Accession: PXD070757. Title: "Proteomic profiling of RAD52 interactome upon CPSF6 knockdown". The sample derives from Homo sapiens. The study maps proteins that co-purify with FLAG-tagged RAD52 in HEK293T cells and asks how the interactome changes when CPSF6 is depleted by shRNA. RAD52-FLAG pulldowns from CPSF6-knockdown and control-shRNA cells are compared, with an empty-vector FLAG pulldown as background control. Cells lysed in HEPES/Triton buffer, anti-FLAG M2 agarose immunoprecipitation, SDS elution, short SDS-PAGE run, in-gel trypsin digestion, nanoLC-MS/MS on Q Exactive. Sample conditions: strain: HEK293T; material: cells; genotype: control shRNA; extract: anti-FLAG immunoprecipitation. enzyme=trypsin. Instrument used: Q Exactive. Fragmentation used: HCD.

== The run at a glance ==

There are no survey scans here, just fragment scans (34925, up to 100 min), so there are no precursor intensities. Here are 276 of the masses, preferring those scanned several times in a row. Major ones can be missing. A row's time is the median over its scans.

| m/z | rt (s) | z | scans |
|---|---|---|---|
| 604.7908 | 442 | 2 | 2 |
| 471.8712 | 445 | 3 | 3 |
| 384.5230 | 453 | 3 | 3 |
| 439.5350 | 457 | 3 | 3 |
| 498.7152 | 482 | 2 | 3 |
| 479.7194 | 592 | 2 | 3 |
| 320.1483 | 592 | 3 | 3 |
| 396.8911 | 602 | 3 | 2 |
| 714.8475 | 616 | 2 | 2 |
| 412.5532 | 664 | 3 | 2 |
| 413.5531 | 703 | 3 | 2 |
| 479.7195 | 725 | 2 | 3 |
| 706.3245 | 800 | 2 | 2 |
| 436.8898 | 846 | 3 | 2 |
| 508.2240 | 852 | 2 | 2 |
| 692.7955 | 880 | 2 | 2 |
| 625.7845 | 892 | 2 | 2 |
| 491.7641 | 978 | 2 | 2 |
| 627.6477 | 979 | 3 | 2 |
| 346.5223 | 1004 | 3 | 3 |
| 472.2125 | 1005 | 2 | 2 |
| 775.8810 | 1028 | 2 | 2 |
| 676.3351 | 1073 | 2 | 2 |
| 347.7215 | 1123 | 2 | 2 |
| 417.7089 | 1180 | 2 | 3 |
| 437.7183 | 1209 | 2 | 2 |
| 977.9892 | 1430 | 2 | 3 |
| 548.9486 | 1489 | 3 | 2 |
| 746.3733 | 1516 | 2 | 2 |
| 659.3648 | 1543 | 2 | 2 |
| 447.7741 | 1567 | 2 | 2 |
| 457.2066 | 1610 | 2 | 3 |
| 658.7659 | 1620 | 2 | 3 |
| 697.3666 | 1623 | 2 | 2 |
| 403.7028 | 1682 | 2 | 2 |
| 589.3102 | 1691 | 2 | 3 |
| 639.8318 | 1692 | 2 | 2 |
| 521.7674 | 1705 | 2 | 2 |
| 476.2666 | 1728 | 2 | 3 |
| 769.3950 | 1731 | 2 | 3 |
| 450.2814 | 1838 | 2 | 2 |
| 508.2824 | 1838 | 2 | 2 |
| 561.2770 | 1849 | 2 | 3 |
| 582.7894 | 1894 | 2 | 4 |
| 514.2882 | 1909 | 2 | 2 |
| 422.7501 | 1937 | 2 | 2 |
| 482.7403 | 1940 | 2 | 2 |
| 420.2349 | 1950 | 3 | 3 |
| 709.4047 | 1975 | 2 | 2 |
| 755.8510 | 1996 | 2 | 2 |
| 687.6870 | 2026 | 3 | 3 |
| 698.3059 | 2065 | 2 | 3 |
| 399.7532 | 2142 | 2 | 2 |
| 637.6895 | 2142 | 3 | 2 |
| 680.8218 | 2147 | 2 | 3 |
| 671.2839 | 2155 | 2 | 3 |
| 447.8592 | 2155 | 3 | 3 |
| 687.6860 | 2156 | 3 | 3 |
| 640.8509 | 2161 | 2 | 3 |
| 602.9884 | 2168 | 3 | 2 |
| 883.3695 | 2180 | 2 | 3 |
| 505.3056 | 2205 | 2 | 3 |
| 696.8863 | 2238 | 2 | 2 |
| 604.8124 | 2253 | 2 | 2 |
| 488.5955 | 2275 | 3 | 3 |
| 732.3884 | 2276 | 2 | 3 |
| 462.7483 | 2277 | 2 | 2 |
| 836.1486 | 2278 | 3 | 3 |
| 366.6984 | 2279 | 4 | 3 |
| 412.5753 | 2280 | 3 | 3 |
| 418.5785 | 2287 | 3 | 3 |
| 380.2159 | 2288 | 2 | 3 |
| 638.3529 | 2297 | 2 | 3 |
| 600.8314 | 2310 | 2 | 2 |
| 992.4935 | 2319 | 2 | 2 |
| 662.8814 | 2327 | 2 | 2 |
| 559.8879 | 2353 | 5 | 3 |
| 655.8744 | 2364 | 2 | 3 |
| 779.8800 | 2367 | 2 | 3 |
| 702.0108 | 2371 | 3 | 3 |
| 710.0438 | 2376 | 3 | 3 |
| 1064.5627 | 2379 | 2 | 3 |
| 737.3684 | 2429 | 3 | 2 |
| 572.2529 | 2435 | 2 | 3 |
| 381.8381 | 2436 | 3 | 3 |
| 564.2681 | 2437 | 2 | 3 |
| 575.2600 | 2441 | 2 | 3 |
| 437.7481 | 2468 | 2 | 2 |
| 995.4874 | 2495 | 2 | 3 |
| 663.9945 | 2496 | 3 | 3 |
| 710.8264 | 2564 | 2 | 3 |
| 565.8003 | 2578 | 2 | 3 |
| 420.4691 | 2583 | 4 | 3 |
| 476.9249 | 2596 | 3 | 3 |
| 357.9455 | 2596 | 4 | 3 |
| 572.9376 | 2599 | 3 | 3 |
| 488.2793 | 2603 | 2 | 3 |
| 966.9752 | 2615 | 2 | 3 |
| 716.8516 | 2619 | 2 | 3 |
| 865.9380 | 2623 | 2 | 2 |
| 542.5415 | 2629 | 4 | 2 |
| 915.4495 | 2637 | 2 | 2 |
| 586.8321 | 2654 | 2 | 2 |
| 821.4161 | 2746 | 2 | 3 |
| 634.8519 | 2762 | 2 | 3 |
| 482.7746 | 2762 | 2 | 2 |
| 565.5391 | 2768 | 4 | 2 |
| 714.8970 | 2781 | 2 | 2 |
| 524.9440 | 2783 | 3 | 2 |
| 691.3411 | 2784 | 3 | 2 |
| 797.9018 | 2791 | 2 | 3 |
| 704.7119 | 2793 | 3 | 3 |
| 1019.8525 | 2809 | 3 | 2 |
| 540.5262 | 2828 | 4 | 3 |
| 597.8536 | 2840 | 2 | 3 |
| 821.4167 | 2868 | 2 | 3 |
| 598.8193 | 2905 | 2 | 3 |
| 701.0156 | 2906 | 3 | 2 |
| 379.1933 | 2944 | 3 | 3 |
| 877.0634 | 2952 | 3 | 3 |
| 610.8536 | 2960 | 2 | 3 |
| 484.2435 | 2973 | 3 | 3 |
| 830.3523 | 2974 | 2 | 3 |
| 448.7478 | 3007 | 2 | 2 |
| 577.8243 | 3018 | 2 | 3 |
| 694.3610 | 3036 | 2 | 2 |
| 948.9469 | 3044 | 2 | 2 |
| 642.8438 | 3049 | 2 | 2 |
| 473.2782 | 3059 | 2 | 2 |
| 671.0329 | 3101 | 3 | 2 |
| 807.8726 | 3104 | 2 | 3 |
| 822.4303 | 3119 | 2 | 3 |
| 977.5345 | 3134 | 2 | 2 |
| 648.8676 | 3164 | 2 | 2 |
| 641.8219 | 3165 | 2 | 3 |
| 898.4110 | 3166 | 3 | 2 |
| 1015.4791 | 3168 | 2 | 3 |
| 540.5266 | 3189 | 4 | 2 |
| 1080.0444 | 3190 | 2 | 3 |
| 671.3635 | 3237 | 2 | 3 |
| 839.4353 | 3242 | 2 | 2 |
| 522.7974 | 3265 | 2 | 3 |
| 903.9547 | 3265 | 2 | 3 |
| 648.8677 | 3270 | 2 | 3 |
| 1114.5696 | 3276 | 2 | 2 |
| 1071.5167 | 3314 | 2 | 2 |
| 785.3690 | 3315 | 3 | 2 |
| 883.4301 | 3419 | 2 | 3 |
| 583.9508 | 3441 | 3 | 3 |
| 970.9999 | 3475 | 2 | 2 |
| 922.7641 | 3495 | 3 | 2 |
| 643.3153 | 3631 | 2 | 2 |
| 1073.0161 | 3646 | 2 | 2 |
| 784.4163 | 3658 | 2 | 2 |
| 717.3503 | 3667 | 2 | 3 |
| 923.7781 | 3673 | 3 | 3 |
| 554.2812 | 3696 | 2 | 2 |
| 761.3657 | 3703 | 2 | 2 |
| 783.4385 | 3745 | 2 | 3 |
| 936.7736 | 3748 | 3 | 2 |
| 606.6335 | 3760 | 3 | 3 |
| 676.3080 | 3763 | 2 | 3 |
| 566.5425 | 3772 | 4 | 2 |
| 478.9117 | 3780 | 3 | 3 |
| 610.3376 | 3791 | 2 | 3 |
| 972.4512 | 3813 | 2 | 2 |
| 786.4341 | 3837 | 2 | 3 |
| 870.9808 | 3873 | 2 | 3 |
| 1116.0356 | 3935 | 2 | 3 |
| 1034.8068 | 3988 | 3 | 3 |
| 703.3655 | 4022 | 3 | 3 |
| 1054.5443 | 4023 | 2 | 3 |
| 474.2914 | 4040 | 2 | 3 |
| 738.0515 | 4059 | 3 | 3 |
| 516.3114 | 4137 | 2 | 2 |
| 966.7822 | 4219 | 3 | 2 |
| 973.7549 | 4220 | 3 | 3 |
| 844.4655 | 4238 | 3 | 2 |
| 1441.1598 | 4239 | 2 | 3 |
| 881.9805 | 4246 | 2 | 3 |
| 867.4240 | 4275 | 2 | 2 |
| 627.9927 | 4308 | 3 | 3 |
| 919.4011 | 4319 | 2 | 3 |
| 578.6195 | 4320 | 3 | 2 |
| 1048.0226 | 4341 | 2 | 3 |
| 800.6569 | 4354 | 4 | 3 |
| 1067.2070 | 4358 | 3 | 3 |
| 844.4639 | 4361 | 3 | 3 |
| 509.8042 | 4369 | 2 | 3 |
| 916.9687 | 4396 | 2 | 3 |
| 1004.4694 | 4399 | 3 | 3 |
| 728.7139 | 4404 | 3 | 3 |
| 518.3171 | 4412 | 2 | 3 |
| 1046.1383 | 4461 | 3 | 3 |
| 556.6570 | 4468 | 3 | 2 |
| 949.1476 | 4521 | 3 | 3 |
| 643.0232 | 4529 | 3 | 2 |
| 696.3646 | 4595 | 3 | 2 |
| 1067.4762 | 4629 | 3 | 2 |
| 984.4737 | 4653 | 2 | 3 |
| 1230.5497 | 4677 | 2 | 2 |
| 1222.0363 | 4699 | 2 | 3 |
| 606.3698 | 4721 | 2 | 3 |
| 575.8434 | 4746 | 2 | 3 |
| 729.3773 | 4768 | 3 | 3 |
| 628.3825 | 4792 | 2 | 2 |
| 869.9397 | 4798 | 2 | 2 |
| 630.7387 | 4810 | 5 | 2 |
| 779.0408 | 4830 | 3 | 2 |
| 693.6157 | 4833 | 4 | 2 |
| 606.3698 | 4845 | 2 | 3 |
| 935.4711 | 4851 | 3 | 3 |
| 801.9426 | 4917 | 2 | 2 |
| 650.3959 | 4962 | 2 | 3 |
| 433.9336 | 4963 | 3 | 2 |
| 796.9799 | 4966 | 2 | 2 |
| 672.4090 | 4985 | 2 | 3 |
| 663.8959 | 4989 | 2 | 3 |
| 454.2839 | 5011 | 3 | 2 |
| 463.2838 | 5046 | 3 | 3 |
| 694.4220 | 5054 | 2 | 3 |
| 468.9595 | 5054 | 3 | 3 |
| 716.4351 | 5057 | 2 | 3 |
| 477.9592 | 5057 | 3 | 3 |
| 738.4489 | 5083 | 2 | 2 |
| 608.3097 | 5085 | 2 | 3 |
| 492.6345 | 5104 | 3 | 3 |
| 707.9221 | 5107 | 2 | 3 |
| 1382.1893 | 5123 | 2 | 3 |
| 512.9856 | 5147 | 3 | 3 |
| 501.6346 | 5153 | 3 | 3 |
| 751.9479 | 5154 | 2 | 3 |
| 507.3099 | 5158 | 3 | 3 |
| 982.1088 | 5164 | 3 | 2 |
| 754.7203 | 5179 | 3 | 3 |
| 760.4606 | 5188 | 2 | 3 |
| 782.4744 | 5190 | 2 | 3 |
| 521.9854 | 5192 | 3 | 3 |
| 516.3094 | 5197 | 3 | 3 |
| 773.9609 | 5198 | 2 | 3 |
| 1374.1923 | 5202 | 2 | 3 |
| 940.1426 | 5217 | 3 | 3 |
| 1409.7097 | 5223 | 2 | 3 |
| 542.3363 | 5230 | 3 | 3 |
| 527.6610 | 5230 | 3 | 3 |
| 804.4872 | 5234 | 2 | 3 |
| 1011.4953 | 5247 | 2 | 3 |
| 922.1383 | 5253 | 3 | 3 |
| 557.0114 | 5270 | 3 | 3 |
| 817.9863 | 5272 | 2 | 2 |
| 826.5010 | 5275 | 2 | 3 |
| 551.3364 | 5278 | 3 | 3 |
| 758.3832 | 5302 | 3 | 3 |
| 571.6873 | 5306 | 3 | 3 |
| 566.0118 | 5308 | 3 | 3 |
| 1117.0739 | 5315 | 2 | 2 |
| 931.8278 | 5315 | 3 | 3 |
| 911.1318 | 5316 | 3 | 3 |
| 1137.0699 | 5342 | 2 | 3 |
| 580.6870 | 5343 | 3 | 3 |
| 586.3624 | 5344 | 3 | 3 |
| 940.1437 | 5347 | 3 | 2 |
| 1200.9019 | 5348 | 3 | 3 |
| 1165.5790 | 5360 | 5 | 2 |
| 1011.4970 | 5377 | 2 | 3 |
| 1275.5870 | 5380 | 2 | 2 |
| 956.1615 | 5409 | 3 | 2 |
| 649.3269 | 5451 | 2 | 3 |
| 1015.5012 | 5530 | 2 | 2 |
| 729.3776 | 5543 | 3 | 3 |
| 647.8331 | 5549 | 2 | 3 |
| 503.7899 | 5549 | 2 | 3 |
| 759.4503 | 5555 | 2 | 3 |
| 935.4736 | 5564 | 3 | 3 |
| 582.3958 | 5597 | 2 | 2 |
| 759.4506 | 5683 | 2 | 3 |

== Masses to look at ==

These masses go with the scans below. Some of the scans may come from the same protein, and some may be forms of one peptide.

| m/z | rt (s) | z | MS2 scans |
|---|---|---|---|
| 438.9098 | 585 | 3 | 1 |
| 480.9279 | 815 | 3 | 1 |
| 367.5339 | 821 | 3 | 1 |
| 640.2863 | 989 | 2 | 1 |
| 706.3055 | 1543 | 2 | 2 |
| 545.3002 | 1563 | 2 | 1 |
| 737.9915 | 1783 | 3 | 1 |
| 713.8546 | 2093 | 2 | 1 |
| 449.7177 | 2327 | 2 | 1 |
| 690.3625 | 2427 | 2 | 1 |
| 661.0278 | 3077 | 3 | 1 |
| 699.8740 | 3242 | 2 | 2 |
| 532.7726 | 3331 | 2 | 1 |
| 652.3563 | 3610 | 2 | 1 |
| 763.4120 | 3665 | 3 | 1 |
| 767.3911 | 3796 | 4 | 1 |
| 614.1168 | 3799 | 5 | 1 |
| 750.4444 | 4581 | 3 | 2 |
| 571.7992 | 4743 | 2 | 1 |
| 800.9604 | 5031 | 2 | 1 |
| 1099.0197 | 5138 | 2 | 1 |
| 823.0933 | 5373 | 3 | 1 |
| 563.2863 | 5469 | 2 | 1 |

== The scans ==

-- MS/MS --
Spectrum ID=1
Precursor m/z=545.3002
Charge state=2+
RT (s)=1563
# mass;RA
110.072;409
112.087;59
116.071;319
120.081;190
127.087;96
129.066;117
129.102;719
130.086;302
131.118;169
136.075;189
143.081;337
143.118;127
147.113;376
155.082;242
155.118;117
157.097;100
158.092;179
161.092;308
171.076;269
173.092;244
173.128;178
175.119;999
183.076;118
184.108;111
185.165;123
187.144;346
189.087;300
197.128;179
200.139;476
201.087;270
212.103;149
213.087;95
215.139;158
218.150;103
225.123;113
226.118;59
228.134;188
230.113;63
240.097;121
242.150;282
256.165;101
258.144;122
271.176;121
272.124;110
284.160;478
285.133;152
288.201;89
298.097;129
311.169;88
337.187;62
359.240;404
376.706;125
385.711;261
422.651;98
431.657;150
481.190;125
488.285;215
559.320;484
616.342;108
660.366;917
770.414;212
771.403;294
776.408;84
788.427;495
Interpretation: STIQTAEALR (prob. 0.99)
Protein: 6-phosphofructo-2-kinase/fructose-2,6-bisphosphatase 3 (PFKFB3, Q16875)
Peak annotations: Imm-R-NH3 at 112.087, internal TA-H2O at 155.082, y1-NH3 at 158.092, a2 at 161.092, b2-H2O at 171.076, internal TA at 173.092, y1 at 175.119, internal AE-H2O at 183.076, internal TI-CO at 187.144, b2 at 189.087, internal TI-H2O at 197.128, internal AE at 201.087, internal QT-H2O at 212.103, internal TI at 215.139, internal QT at 230.113, internal IQ at 242.150, y2-NH3 at 271.176, internal AEA at 272.124, b3-H2O at 284.160, y2 at 288.201, y3 at 359.240, y7-H2O(2+) at 385.711, y4 at 488.285, y5 at 559.320, y6 at 660.366, y7-H2O at 770.414, y7-NH3 at 771.403, y7 at 788.427

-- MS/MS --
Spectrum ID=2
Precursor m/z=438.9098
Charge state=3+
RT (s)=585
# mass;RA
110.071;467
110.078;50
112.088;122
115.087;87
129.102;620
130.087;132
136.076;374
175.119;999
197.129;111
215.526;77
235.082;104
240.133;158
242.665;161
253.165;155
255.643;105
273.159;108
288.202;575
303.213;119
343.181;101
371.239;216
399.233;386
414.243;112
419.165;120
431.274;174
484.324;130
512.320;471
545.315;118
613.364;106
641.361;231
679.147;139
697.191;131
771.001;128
Interpretation: LREIEENQKR (prob. 0.99)
Protein: Structural maintenance of chromosomes protein 1A (SMC1A, Q14683)
Peak annotations: Imm-R-NH3 at 112.088, y1 at 175.119, b2-NH3 at 253.165, y4(2+) at 273.159, y2 at 303.213, a3 at 371.239, b3 at 399.233, y3-NH3 at 414.243, y3 at 431.274, a4 at 484.324, b4 at 512.320, y4 at 545.315, a5 at 613.364, b5 at 641.361

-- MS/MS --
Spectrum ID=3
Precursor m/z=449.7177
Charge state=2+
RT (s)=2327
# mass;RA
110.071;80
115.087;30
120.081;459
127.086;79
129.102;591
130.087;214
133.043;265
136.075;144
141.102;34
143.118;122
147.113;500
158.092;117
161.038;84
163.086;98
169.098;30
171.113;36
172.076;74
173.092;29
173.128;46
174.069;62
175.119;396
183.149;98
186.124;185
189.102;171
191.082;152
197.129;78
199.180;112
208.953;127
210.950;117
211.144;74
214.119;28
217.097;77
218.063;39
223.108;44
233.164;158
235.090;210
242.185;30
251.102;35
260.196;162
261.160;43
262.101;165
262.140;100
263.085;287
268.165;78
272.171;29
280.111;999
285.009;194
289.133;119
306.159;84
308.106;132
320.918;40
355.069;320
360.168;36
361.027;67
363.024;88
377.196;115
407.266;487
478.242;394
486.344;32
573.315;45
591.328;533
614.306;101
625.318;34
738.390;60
Interpretation: C[Carbamidomethyl]FLTAMR (prob. 0.99)
Protein: E3 ubiquitin-protein ligase RNF138 (RNF138, Q8WVD3)
Peak annotations: Imm-F at 120.081, a1 at 133.043, y1-NH3 at 158.092, y1 at 175.119, a2 at 280.111, y2-NH3 at 289.133, y2 at 306.159, b2 at 308.106, y3-NH3 at 360.168, y3 at 377.196, y4 at 478.242, y5-H2O at 573.315, y5 at 591.328, y6 at 738.390

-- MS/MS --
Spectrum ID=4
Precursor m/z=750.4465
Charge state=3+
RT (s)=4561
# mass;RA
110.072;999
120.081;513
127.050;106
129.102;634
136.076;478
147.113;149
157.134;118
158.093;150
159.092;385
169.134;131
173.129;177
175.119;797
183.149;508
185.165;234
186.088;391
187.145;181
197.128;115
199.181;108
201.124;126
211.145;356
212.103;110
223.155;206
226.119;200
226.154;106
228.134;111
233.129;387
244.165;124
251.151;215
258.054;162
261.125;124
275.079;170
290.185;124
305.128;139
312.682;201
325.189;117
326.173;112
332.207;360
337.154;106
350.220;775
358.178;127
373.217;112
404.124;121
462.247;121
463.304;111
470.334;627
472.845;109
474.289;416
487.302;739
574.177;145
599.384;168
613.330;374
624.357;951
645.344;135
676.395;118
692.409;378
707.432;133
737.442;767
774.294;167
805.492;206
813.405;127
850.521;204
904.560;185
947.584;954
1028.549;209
Interpretation: LVHLQTLVLNGNPLLHAQLR (prob. 0.99)
Protein: Protein flightless-1 homolog (FLII, Q13045)
Peak annotations: Imm-H at 110.072, y1-NH3 at 158.093, y1 at 175.119, internal PL-CO at 183.149, a2 at 185.165, internal PL at 211.145, internal NP at 212.103, internal HL-CO at 223.155, internal LN at 228.134, internal HL at 251.151, y5(2+) at 312.682, internal NPL at 325.189, b3-H2O at 332.207, b3 at 350.220, b4 at 463.304, y8(2+) at 474.289, y4 at 487.302, y5 at 624.357, b6 at 692.409, y6 at 737.442, b7 at 805.492, y7 at 850.521, b8 at 904.560, y8 at 947.584

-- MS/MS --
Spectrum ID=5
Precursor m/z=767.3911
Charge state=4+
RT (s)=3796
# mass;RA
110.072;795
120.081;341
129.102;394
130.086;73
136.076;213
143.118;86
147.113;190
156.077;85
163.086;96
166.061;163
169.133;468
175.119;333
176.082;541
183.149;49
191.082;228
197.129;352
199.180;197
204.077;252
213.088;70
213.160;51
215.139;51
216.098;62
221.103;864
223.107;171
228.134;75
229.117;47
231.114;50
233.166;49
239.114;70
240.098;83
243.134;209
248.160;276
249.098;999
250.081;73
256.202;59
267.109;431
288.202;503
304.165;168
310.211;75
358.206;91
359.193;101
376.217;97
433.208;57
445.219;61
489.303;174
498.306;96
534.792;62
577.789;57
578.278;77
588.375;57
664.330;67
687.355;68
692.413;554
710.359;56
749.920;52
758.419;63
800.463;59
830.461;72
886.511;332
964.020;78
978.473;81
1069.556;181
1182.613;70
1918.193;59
Interpretation: EHPVIESHPDNALEDLRLDKPFPELR (prob. 0.90)
Protein: NEDD8-activating enzyme E1 regulatory subunit (NAE1, Q13564)
Peak annotations: Imm-H at 110.072, Imm-F at 120.081, y1 at 175.119, a2 at 239.114, b2-H2O at 249.098, b2 at 267.109, y2 at 288.202, internal PVI at 310.211, b4-H2O at 445.219, internal DLRL at 498.306, y11(2+) at 692.413, y12(2+) at 749.920, y6 at 758.419, y7 at 886.511, y18(2+) at 1069.556

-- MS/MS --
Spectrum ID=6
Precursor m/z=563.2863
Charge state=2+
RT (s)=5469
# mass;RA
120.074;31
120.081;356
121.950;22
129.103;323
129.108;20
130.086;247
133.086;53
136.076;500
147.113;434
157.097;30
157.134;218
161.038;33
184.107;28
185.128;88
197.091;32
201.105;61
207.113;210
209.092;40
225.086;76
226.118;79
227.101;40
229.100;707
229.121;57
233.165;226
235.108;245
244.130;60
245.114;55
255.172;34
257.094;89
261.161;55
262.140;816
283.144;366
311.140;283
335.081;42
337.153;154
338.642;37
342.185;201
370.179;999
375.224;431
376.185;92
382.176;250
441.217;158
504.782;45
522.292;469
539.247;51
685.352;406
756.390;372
Interpretation: C[Pyro-carbamidomethyl]LLAYFLDK (prob. 0.75)
Protein: 6-phosphofructo-2-kinase/fructose-2,6-bisphosphatase 3 (PFKFB3, Q16875) (or a close relative), if the peptide is right
Peak annotations: Imm-F at 120.081, y1-H2O at 129.103, y1-NH3 at 130.086, Imm-Y at 136.076, y1 at 147.113, internal LA-CO at 157.134, internal LA at 185.128, internal AY-CO at 207.113, a2 at 229.100, internal FL-CO at 233.165, internal AY at 235.108, y2-H2O at 244.130, y2-NH3 at 245.114, b2 at 257.094, internal FL at 261.161, y2 at 262.140, internal YF-CO at 283.144, internal YF at 311.140, a3 at 342.185, b3 at 370.179, y3 at 375.224, internal FLD at 376.185, internal AYF at 382.176, b4 at 441.217, y4 at 522.292, internal YFLD at 539.247, y5 at 685.352, y6 at 756.390

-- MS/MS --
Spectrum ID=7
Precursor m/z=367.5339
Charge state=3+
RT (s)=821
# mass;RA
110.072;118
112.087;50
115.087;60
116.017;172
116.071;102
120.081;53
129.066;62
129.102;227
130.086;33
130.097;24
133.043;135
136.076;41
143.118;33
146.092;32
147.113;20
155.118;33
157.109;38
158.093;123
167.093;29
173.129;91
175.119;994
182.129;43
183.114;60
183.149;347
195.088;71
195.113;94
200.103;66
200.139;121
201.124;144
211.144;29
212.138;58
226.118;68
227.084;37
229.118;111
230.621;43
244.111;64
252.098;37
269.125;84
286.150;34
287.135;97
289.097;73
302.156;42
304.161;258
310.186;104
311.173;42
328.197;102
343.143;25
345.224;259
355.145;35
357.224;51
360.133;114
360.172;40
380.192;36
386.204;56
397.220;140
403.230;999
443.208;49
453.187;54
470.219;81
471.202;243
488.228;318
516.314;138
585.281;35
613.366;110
Interpretation: KAQC[Carbamidomethyl]PIVER (prob. 0.99)
Protein: Small ribosomal subunit protein uS7 (RPS5, P46782)
Peak annotations: Imm-R-NH3 at 112.087, Imm-C(cam) at 133.043, y1-H2O at 157.109, y1-NH3 at 158.093, y1 at 175.119, b2-H2O at 182.129, b2-NH3 at 183.114, internal PI-CO at 183.149, internal AQ at 200.103, b2 at 200.139, internal VE-CO at 201.124, internal PI at 211.144, internal VE at 229.118, y2-H2O at 286.150, y2-NH3 at 287.135, internal QC[Carbamidomethyl] at 289.097, y2 at 304.161, b3-H2O at 310.186, b3-NH3 at 311.173, b3 at 328.197, internal AQC[Carbamidomethyl] at 360.133, y3-NH3 at 386.204, y3 at 403.230, b4-H2O at 470.219, b4-NH3 at 471.202, b4 at 488.228, y4 at 516.314, b5 at 585.281, y5 at 613.366

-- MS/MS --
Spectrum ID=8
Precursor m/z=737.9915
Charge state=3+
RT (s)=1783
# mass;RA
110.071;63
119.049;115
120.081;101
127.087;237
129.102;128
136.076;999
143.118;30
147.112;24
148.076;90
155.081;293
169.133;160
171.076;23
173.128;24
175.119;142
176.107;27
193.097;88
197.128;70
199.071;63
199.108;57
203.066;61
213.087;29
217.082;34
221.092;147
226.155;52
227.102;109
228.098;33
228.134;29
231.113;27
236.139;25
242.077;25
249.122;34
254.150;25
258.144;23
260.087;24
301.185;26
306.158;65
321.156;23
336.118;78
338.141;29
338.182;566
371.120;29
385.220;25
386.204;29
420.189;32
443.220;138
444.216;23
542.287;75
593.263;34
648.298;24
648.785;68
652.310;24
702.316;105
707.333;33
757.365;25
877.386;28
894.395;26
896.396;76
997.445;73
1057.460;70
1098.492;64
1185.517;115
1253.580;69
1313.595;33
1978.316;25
Interpretation: YGDSEFTVQSTTGHC[Carbamidomethyl]VHMR (prob. 0.99)
Protein: Heterogeneous nuclear ribonucleoprotein F (HNRNPF, P52597)
Peak annotations: Imm-H at 110.071, Imm-F at 120.081, Imm-Y at 136.076, y1 at 175.119, a2 at 193.097, internal SE-H2O at 199.071, internal DS at 203.066, internal SE at 217.082, b2 at 221.092, internal VQ at 228.134, internal FT-H2O at 231.113, internal GDS-H2O at 242.077, internal FT at 249.122, internal GDS at 260.087, y2 at 306.158, b3 at 336.118, y6(2+) at 420.189, y3 at 443.220, y4 at 542.287, y10(2+) at 593.263, y11-H2O(2+) at 648.298, y11-NH3(2+) at 648.785, y5 at 702.316, y13(2+) at 757.365, y7 at 896.396, y8 at 997.445, y9 at 1098.492, y10 at 1185.517, y11 at 1313.595

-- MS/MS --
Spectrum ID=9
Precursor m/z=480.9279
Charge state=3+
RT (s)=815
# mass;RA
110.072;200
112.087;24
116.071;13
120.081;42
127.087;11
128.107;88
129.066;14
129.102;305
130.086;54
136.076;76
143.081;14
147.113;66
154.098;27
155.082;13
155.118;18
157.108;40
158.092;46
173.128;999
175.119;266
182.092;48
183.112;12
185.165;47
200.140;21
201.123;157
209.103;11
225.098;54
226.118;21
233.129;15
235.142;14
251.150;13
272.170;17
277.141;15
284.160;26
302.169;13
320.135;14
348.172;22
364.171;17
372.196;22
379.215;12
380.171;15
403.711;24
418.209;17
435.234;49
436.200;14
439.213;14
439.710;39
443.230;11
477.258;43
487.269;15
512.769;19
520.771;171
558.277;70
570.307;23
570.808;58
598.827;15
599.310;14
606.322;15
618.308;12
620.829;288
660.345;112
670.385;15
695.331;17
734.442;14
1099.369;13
Interpretation: TVTVSHRPQPYR (prob. 0.99)
Protein: E3 ubiquitin-protein ligase RNF135 (RNF135, Q8IUD6)
Peak annotations: Imm-H at 110.072, Imm-R-NH3 at 112.087, Imm-Y at 136.076, y1-H2O at 157.108, y1-NH3 at 158.092, a2 at 173.128, y1 at 175.119, b2-H2O at 183.112, b2 at 201.123, internal SH at 225.098, internal PQ at 226.118, b3-H2O at 284.160, b3 at 302.169, y3-NH3 at 418.209, y3 at 435.234, y7(2+) at 477.258, y8(2+) at 520.771, y9(2+) at 570.307, y10(2+) at 620.829, y5 at 660.345

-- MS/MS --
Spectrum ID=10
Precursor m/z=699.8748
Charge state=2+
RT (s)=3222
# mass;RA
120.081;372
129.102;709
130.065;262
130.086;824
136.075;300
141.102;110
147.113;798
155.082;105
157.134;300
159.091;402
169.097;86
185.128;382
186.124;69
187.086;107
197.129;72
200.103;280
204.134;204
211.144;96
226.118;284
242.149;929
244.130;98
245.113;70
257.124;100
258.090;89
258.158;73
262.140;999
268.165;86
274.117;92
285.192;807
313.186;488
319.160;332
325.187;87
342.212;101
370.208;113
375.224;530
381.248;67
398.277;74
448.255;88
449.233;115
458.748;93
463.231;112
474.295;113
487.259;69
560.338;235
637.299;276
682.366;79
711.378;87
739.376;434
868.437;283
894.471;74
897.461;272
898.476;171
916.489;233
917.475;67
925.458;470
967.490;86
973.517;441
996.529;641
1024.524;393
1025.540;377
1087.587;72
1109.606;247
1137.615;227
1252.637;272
Interpretation: [Carbamidomethyl]-KVM[Oxidation]HLQDVEVK (prob. 0.50); K[Carbamidomethyl]VM[Oxidation]HLQDVEVK (prob. 0.25); KVM[Oxidation]H[Carbamidomethyl]LQDVEVK (prob. 0.05)
Protein: E3 ubiquitin-protein ligase TRIM4 (TRIM4, Q9C037)
Peak annotations for the leading candidate: y1-H2O at 129.102, y1-NH3 at 130.086, y1 at 147.113, b1 at 186.124, b2-NH3 at 268.165, b2 at 285.192, y3 at 375.224, b7(2+) at 463.231, y4 at 474.295, b5 at 682.366, a7 at 897.461, b7 at 925.458, a8 at 996.529, b8 at 1024.524, b10 at 1252.637

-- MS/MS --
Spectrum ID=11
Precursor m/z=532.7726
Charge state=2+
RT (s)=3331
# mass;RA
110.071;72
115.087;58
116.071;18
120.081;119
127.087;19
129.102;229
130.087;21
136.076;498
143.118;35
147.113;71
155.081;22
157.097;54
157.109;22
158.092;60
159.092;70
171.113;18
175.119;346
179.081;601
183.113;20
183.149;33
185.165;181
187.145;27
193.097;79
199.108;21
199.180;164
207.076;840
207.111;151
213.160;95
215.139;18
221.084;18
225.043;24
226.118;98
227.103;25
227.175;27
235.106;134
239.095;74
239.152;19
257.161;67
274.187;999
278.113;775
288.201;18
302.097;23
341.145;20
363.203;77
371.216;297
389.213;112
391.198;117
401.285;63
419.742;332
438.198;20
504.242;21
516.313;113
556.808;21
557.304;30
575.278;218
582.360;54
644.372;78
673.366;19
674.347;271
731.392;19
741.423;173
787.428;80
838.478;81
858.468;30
Interpretation: NYIVVD[Carbamidomethyl]ER (prob. 0.25); NYIVVDE[Carbamidomethyl]R (prob. 0.25)
Protein: Unconventional myosin-XVIIIa (MYO18A, Q92614), if the peptide is right
Peak annotations for the leading candidate: Imm-Y at 136.076, y1-H2O at 157.109, y1-NH3 at 158.092, y1 at 175.119, b2 at 278.113, a3 at 363.203, b3 at 391.198, y4 at 575.278, y5 at 674.347, y6 at 787.428

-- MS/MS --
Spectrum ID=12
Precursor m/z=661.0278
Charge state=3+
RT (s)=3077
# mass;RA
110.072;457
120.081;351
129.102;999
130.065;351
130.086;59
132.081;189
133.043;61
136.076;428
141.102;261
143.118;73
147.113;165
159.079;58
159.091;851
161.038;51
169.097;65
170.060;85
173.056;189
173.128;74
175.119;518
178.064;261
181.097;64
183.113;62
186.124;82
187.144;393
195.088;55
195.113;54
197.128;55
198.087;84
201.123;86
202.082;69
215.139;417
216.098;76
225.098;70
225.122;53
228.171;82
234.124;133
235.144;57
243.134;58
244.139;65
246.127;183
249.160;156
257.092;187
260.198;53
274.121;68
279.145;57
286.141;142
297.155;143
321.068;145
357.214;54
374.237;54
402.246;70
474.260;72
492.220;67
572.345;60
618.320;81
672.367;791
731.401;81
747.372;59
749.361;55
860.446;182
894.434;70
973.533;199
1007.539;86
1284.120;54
Interpretation: HGDSLKEIKIEISELNR (prob. 0.99)
Protein: Keratin, type II cytoskeletal 2 epidermal (KRT2, P35908) (or a close relative), a common contaminant
Peak annotations: Imm-H at 110.072, y1 at 175.119, b2 at 195.088, y3 at 402.246, b5-H2O at 492.220, y5 at 618.320, y6 at 731.401, b7-H2O at 749.361, y7 at 860.446, y8 at 973.533

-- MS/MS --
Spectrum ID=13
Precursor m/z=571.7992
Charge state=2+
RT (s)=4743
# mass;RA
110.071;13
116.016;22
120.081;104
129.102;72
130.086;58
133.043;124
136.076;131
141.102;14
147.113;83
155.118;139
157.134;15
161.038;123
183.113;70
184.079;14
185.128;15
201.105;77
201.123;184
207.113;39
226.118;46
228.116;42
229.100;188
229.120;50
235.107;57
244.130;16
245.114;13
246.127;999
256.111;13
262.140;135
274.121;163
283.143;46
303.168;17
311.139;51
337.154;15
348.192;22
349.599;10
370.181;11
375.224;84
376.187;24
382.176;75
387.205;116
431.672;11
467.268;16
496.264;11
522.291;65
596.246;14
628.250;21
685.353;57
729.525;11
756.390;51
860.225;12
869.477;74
Interpretation: C[Carbamidomethyl]LLAYFLDK (prob. 0.99)
Protein: 6-phosphofructo-2-kinase/fructose-2,6-bisphosphatase 3 (PFKFB3, Q16875) (or a close relative)
Peak annotations: Imm-F at 120.081, y1-H2O at 129.102, y1-NH3 at 130.086, a1 at 133.043, Imm-Y at 136.076, y1 at 147.113, internal LA-CO at 157.134, internal LA at 185.128, internal LD-CO at 201.123, internal AY-CO at 207.113, internal LD at 229.120, internal AY at 235.107, y2-H2O at 244.130, y2-NH3 at 245.114, a2 at 246.127, b2-H2O at 256.111, y2 at 262.140, b2 at 274.121, internal YF-CO at 283.143, internal YF at 311.139, internal LAY at 348.192, y3 at 375.224, internal FLD at 376.187, internal AYF at 382.176, b3 at 387.205, y4 at 522.291, y5 at 685.353, y6 at 756.390, y7 at 869.477

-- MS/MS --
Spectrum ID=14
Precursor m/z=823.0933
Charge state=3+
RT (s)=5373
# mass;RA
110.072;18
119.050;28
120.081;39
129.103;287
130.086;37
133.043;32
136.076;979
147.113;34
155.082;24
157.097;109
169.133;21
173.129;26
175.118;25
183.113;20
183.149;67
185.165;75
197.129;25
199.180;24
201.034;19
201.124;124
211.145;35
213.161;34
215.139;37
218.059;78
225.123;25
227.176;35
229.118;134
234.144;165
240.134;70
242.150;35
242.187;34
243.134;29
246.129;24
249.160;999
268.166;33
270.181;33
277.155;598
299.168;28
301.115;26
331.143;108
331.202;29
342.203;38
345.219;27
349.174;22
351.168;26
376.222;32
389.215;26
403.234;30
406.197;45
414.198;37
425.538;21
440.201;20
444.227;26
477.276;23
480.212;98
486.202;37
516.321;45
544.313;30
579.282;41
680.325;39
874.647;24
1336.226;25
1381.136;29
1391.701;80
Interpretation: YLVELGC[Carbamidomethyl]IKPLC[Carbamidomethyl]DLLTVMDSK (prob. 0.90)
Protein: Importin subunit alpha-5 (KPNA1, P52294)
Peak annotations: y1-H2O at 129.103, y1-NH3 at 130.086, Imm-C(cam) at 133.043, Imm-Y at 136.076, y1 at 147.113, internal TV-CO at 173.129, internal TV-H2O at 183.113, internal PL-CO at 183.149, internal LV-CO at 185.165, internal LT-H2O at 197.129, internal LL-CO at 199.180, internal TV at 201.124, internal PL at 211.145, internal LV at 213.161, internal LT at 215.139, internal GC[Carbamidomethyl] at 218.059, internal EL-H2O at 225.123, internal LL at 227.176, internal VE at 229.118, y2 at 234.144, internal IK at 242.187, internal EL at 243.134, a2 at 249.160, b2 at 277.155, internal LGC[Carbamidomethyl] at 331.143, internal LVE at 342.203, y3 at 349.174, b3 at 376.222, internal LGC[Carbamidomethyl]I at 444.227, y4 at 480.212, internal PLC[Carbamidomethyl]D at 486.202, y5 at 579.282, y6 at 680.325, y12 at 1391.701

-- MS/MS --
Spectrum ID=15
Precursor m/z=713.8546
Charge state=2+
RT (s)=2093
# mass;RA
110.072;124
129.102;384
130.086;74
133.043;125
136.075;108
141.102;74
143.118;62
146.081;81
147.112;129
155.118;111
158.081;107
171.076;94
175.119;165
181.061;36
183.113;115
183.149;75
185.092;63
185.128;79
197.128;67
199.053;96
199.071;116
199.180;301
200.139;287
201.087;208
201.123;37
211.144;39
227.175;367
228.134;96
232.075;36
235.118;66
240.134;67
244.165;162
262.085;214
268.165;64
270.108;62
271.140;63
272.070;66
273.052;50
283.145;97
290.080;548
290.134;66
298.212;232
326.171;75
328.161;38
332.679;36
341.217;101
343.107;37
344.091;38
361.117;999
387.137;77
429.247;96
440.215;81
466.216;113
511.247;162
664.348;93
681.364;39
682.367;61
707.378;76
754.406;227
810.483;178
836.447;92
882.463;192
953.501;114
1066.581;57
Interpretation: C[Carbamidomethyl]EALAGAPLDNAPK (prob. 0.99)
Protein: Large ribosomal subunit protein bL12m (MRPL12, P52815)
Peak annotations: y1-H2O at 129.102, y1-NH3 at 130.086, a1 at 133.043, y1 at 147.112, y2 at 244.165, a2 at 262.085, b2-H2O at 272.070, b2 at 290.080, internal PLD at 326.171, b3-H2O at 343.107, b3 at 361.117, y4 at 429.247, internal PLDN at 440.215, internal PLDNA at 511.247, y7 at 754.406, y9 at 882.463, y10 at 953.501, y11 at 1066.581

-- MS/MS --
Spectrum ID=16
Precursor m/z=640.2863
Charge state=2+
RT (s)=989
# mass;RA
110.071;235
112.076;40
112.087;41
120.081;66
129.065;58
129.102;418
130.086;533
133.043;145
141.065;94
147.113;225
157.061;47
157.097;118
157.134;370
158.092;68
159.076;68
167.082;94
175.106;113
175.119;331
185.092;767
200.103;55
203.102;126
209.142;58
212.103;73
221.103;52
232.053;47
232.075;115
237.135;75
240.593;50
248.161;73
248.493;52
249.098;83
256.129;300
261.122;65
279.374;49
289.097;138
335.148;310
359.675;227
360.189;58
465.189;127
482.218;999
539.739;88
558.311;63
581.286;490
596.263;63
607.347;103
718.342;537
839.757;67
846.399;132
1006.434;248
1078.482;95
Interpretation: TTAC[Carbamidomethyl]QHVFC[Carbamidomethyl]R (prob. 0.99)
Protein: E3 ubiquitin-protein ligase RNF138 (RNF138, Q8WVD3)
Peak annotations: Imm-H at 110.071, Imm-R-NH3 at 112.087, Imm-F at 120.081, Imm-C(cam) at 133.043, y1-NH3 at 158.092, a2 at 175.106, y1 at 175.119, b2-H2O at 185.092, b2 at 203.102, internal HV-CO at 209.142, internal AC[Carbamidomethyl] at 232.075, internal HV at 237.135, b3-H2O at 256.129, internal C[Carbamidomethyl]Q at 289.097, y2 at 335.148, y5(2+) at 359.675, y3-NH3 at 465.189, y3 at 482.218, y4 at 581.286, y5 at 718.342, y6 at 846.399, y7 at 1006.434

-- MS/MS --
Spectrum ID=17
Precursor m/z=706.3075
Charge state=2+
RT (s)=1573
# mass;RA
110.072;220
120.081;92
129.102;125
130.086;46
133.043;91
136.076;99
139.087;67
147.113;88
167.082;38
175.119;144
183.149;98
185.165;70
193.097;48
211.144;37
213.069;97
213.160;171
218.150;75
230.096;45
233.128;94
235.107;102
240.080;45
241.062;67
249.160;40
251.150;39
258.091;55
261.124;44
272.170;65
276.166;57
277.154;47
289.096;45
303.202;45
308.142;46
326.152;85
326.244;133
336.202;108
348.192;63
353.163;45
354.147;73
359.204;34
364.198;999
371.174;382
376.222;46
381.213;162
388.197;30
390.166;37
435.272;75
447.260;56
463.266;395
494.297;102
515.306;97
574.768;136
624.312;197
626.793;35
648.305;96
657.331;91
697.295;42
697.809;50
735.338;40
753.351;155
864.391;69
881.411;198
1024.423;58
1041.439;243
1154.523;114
Interpretation: C[Carbamidomethyl]PLC[Carbamidomethyl]QESNFTR (prob. 0.99)
Protein: E3 ubiquitin-protein ligase RNF138 (RNF138, Q8WVD3)
Peak annotations: Imm-F at 120.081, a1 at 133.043, y1 at 175.119, a2 at 230.096, b2-H2O at 240.080, b2 at 258.091, y2 at 276.166, b3-H2O at 353.163, b3 at 371.174, y5 at 624.312, y6-H2O at 735.338, y6 at 753.351, y7-NH3 at 864.391, y7 at 881.411, y8-NH3 at 1024.423, y8 at 1041.439, y9 at 1154.523

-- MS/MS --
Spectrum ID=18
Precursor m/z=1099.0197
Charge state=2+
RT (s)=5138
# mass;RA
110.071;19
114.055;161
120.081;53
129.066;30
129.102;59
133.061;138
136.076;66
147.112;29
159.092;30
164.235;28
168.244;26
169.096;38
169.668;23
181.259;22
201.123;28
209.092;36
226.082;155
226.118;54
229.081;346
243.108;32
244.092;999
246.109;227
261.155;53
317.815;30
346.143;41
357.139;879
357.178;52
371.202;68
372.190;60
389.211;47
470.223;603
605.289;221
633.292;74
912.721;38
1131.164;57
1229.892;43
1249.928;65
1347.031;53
Interpretation: [Acetyl]-ADQLYLENIDEFVTDQNK (prob. 0.99)
Protein: DNA polymerase delta subunit 3 (POLD3, Q15054)
Peak annotations: b1 at 114.055, Imm-F at 120.081, y1-H2O at 129.102, Imm-Y at 136.076, y1 at 147.112, internal VT at 201.123, b2 at 229.081, internal QN at 243.108, internal DQ at 244.092, y2 at 261.155, b3 at 357.139, internal DQL at 357.178, y3-H2O at 371.202, y3-NH3 at 372.190, y3 at 389.211, b4 at 470.223, y5 at 605.289, b5 at 633.292

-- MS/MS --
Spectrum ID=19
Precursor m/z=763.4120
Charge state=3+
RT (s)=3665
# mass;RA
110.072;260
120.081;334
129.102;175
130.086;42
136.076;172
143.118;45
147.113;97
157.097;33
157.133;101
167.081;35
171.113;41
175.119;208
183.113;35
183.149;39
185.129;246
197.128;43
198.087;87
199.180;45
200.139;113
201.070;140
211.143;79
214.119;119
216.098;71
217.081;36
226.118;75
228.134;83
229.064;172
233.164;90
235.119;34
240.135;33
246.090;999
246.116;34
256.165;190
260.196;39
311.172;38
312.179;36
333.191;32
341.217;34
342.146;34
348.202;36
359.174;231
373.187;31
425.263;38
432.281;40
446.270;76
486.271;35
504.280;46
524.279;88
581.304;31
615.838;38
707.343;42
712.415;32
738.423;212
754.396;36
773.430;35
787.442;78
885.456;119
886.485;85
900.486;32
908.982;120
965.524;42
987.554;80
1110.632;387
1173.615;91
Interpretation: MNILGSQSPLHPSTLSTVIHR (prob. 0.90)
Protein: Growth factor receptor-bound protein 10 (GRB10, Q13322)
Peak annotations: Imm-H at 110.072, internal LG-CO at 143.118, internal LG at 171.113, y1 at 175.119, internal PL-CO at 183.149, internal SQ-H2O at 198.087, internal NI-CO at 200.139, internal PL at 211.143, internal SQ at 216.098, internal NI at 228.134, b2-NH3 at 229.064, internal HP at 235.119, b2 at 246.090, y2 at 312.179, internal NIL at 341.217, b3-NH3 at 342.146, y6-NH3(2+) at 348.202, b3 at 359.174, y3 at 425.263, y11-NH3(2+) at 615.838, y6 at 712.415, y17-NH3(2+) at 900.486, y17(2+) at 908.982, y18(2+) at 965.524, y10 at 1110.632

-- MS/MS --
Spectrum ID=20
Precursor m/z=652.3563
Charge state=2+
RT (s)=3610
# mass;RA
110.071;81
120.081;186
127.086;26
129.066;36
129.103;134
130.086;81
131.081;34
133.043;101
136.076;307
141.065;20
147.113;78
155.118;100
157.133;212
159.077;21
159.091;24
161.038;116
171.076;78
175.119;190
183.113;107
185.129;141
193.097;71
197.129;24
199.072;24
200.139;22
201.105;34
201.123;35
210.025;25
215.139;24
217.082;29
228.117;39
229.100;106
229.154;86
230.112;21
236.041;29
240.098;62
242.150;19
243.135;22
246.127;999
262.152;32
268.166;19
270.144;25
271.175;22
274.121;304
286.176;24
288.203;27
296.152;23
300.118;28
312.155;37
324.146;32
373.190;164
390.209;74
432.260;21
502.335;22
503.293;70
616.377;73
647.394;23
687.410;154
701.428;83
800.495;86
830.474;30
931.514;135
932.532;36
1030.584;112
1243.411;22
Interpretation: C[Carbamidomethyl]LVTEAQTLLR (prob. 0.99)
Protein: Radical S-adenosyl methionine domain-containing protein 1, mitochondrial (RSAD1, Q9HA92)
Peak annotations: a1 at 133.043, y1 at 175.119, internal VT-H2O at 183.113, internal TL-H2O at 197.129, internal VT at 201.123, internal TL at 215.139, internal QT at 230.112, a2 at 246.127, y2-NH3 at 271.175, b2 at 274.121, y2 at 288.203, b3 at 373.190, y4 at 502.335, y6 at 701.428, y7 at 830.474, y8 at 931.514, y9 at 1030.584
Probable second peptide in the scan: ALTSEIALLQSR (2+, m/z 651.37): b2 at 185.129, y2 at 262.152, b3 at 286.176, y3 at 390.209, y4 at 503.293, y5 at 616.377, y6 at 687.410, y7 at 800.495

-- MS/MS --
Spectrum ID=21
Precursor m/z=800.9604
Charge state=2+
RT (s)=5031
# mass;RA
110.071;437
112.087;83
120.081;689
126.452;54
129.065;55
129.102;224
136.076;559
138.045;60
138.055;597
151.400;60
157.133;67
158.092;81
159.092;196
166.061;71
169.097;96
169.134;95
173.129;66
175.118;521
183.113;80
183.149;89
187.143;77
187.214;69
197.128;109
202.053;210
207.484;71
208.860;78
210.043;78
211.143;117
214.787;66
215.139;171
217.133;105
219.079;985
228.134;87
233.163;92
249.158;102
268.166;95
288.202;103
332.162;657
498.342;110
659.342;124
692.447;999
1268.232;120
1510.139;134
Interpretation: AM[Oxidation]LLTSYLPPPLLR (prob. 0.90)
Protein: LETM1 domain-containing protein 1 (LETMD1, Q6P1Q0)
Peak annotations: Imm-R-NH3 at 112.087, Imm-Y at 136.076, y1-NH3 at 158.092, y1 at 175.118, internal LP-CO at 183.149, internal LT-CO at 187.143, internal LT-H2O at 197.128, internal LP at 211.143, internal LT at 215.139, b2 at 219.079, b3-CH4SO at 268.166, y2 at 288.202, b3 at 332.162, y4 at 498.342, y6 at 692.447

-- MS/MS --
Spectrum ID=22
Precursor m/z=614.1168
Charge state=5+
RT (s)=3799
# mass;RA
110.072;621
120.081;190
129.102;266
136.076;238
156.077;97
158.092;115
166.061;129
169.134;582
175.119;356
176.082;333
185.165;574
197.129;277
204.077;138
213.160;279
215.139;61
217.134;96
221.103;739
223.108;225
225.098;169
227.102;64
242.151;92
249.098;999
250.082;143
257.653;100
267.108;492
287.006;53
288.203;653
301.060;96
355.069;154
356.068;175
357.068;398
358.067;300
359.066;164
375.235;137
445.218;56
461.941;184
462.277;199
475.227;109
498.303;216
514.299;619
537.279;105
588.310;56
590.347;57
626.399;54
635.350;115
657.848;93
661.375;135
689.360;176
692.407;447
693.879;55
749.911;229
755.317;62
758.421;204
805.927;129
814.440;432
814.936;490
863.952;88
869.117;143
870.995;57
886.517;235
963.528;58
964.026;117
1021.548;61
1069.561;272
The same neutral mass as scan 5, at another charge and at about the same time. Recurring here: that scan's b2, y1, y2, y6, y7, y11(2+), y12(2+) and y18(2+).
Interpretation: EHPVIESHPDNALEDLRLDKPFPELR (prob. 0.99)
Protein: NEDD8-activating enzyme E1 regulatory subunit (NAE1, Q13564)
Peak annotations: Imm-H at 110.072, Imm-F at 120.081, y1-NH3 at 158.092, internal PV-CO at 169.134, y1 at 175.119, internal VI-CO at 185.165, internal PV at 197.129, internal VI at 213.160, internal SH at 225.098, internal PE at 227.102, b2-H2O at 249.098, y4(2+) at 257.653, b2 at 267.108, y2 at 288.203, b4-H2O at 445.218, y11(3+) at 461.941, y11(3+) 13C at 462.277, internal DLRL at 498.303, y4 at 514.299, y25(5+) at 588.310, y5 at 661.375, y11(2+) at 692.407, y12(2+) at 749.911, y6 at 758.421, y13-NH3(2+) at 805.927, y13(2+) at 814.440, y13(2+) 13C at 814.936, y14(2+) at 870.995, y7 at 886.517, y16(2+) at 963.528, y16(2+) 13C at 964.026, y18(2+) at 1069.561

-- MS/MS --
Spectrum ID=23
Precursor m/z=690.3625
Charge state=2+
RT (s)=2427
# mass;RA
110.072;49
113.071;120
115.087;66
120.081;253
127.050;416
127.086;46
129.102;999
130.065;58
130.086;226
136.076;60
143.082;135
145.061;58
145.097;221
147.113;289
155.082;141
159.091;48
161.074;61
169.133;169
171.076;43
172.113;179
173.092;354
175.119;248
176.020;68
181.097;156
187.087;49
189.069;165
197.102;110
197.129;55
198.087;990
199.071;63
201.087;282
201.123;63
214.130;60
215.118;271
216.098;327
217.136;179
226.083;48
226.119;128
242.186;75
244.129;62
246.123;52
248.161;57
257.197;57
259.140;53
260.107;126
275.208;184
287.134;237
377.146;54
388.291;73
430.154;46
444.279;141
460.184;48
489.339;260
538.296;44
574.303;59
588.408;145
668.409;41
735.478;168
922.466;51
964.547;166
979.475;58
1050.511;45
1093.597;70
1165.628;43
Interpretation: [Carbamyl]-TAAENDFVTLKK (prob. 0.90)
Protein: Keratin, type II cytoskeletal 2 epidermal (KRT2, P35908) (or a close relative), a common contaminant
Peak annotations: Imm-F at 120.081, y1-H2O at 129.102, y1-NH3 at 130.086, b1 at 145.061, y1 at 147.113, b2-H2O at 198.087, b2 at 216.098, y2-H2O at 257.197, a3 at 259.140, y2 at 275.208, b3 at 287.134, internal NDF at 377.146, y3 at 388.291, internal AEND at 430.154, y4 at 489.339, y9-H2O(2+) at 538.296, y10-NH3(2+) at 574.303, y5 at 588.408, y6 at 735.478, y8 at 964.547, y9 at 1093.597

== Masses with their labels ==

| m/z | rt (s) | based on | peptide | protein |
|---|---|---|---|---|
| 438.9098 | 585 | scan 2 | LREIEENQKR | SMC1A |
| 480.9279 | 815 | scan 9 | TVTVSHRPQPYR | RNF135 |
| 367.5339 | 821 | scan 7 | KAQC[Carbamidomethyl]PIVER | RPS5 |
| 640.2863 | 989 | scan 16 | TTAC[Carbamidomethyl]QHVFC[Carbamidomethyl]R | RNF138 |
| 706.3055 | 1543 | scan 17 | C[Carbamidomethyl]PLC[Carbamidomethyl]QESNFTR | RNF138 |
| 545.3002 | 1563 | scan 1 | STIQTAEALR | PFKFB3 |
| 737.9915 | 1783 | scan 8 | YGDSEFTVQSTTGHC[Carbamidomethyl]VHMR | HNRNPF |
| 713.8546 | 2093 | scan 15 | C[Carbamidomethyl]EALAGAPLDNAPK | MRPL12 |
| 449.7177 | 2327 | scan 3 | C[Carbamidomethyl]FLTAMR | RNF138 |
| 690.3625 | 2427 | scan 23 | [Carbamyl]-TAAENDFVTLKK | KRT2 (or a close relative), a contaminant |
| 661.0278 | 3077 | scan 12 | HGDSLKEIKIEISELNR | KRT2 (or a close relative), a contaminant |
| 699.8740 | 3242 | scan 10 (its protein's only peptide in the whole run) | [Carbamidomethyl]-KVM[Oxidation]HLQDVEVK (site uncertain) | TRIM4 (rests on one peptide) |
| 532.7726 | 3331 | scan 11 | NYIVVD[Carbamidomethyl]ER (only a guess) | MYO18A, if the peptide is right |
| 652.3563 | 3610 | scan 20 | C[Carbamidomethyl]LVTEAQTLLR | RSAD1 |
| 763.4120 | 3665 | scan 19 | MNILGSQSPLHPSTLSTVIHR | GRB10 |
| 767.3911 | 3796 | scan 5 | EHPVIESHPDNALEDLRLDKPFPELR | NAE1 |
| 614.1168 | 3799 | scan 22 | EHPVIESHPDNALEDLRLDKPFPELR | NAE1 |
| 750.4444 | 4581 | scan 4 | LVHLQTLVLNGNPLLHAQLR | FLII |
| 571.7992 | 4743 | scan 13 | C[Carbamidomethyl]LLAYFLDK | PFKFB3 (or a close relative) |
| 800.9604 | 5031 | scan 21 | AM[Oxidation]LLTSYLPPPLLR | LETMD1 |
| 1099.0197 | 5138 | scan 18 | [Acetyl]-ADQLYLENIDEFVTDQNK | POLD3 |
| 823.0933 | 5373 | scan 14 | YLVELGC[Carbamidomethyl]IKPLC[Carbamidomethyl]DLLTVMDSK | KPNA1 |
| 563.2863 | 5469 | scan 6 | C[Pyro-carbamidomethyl]LLAYFLDK (uncertain) | PFKFB3 (or a close relative), if the peptide is right |

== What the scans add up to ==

- Scans 1 and 13: 2 peptides of 6-phosphofructo-2-kinase/fructose-2,6-bisphosphatase 3 (PFKFB3, Q16875). These scans cover residues 303-312 and 394-402 of its 520 residues. 1 of the peptides could also come from a close relative. Scan 6 may belong here too.
- Scans 3, 16 and 17: 3 peptides of E3 ubiquitin-protein ligase RNF138 (RNF138, Q8WVD3). These scans cover residues 31-40, 42-48 and 159-169 of its 245 residues.
- Scans 12 and 23: 2 peptides of Keratin, type II cytoskeletal 2 epidermal (KRT2, P35908), a common contaminant. These scans cover residues 276-287 and 385-401 of its 639 residues.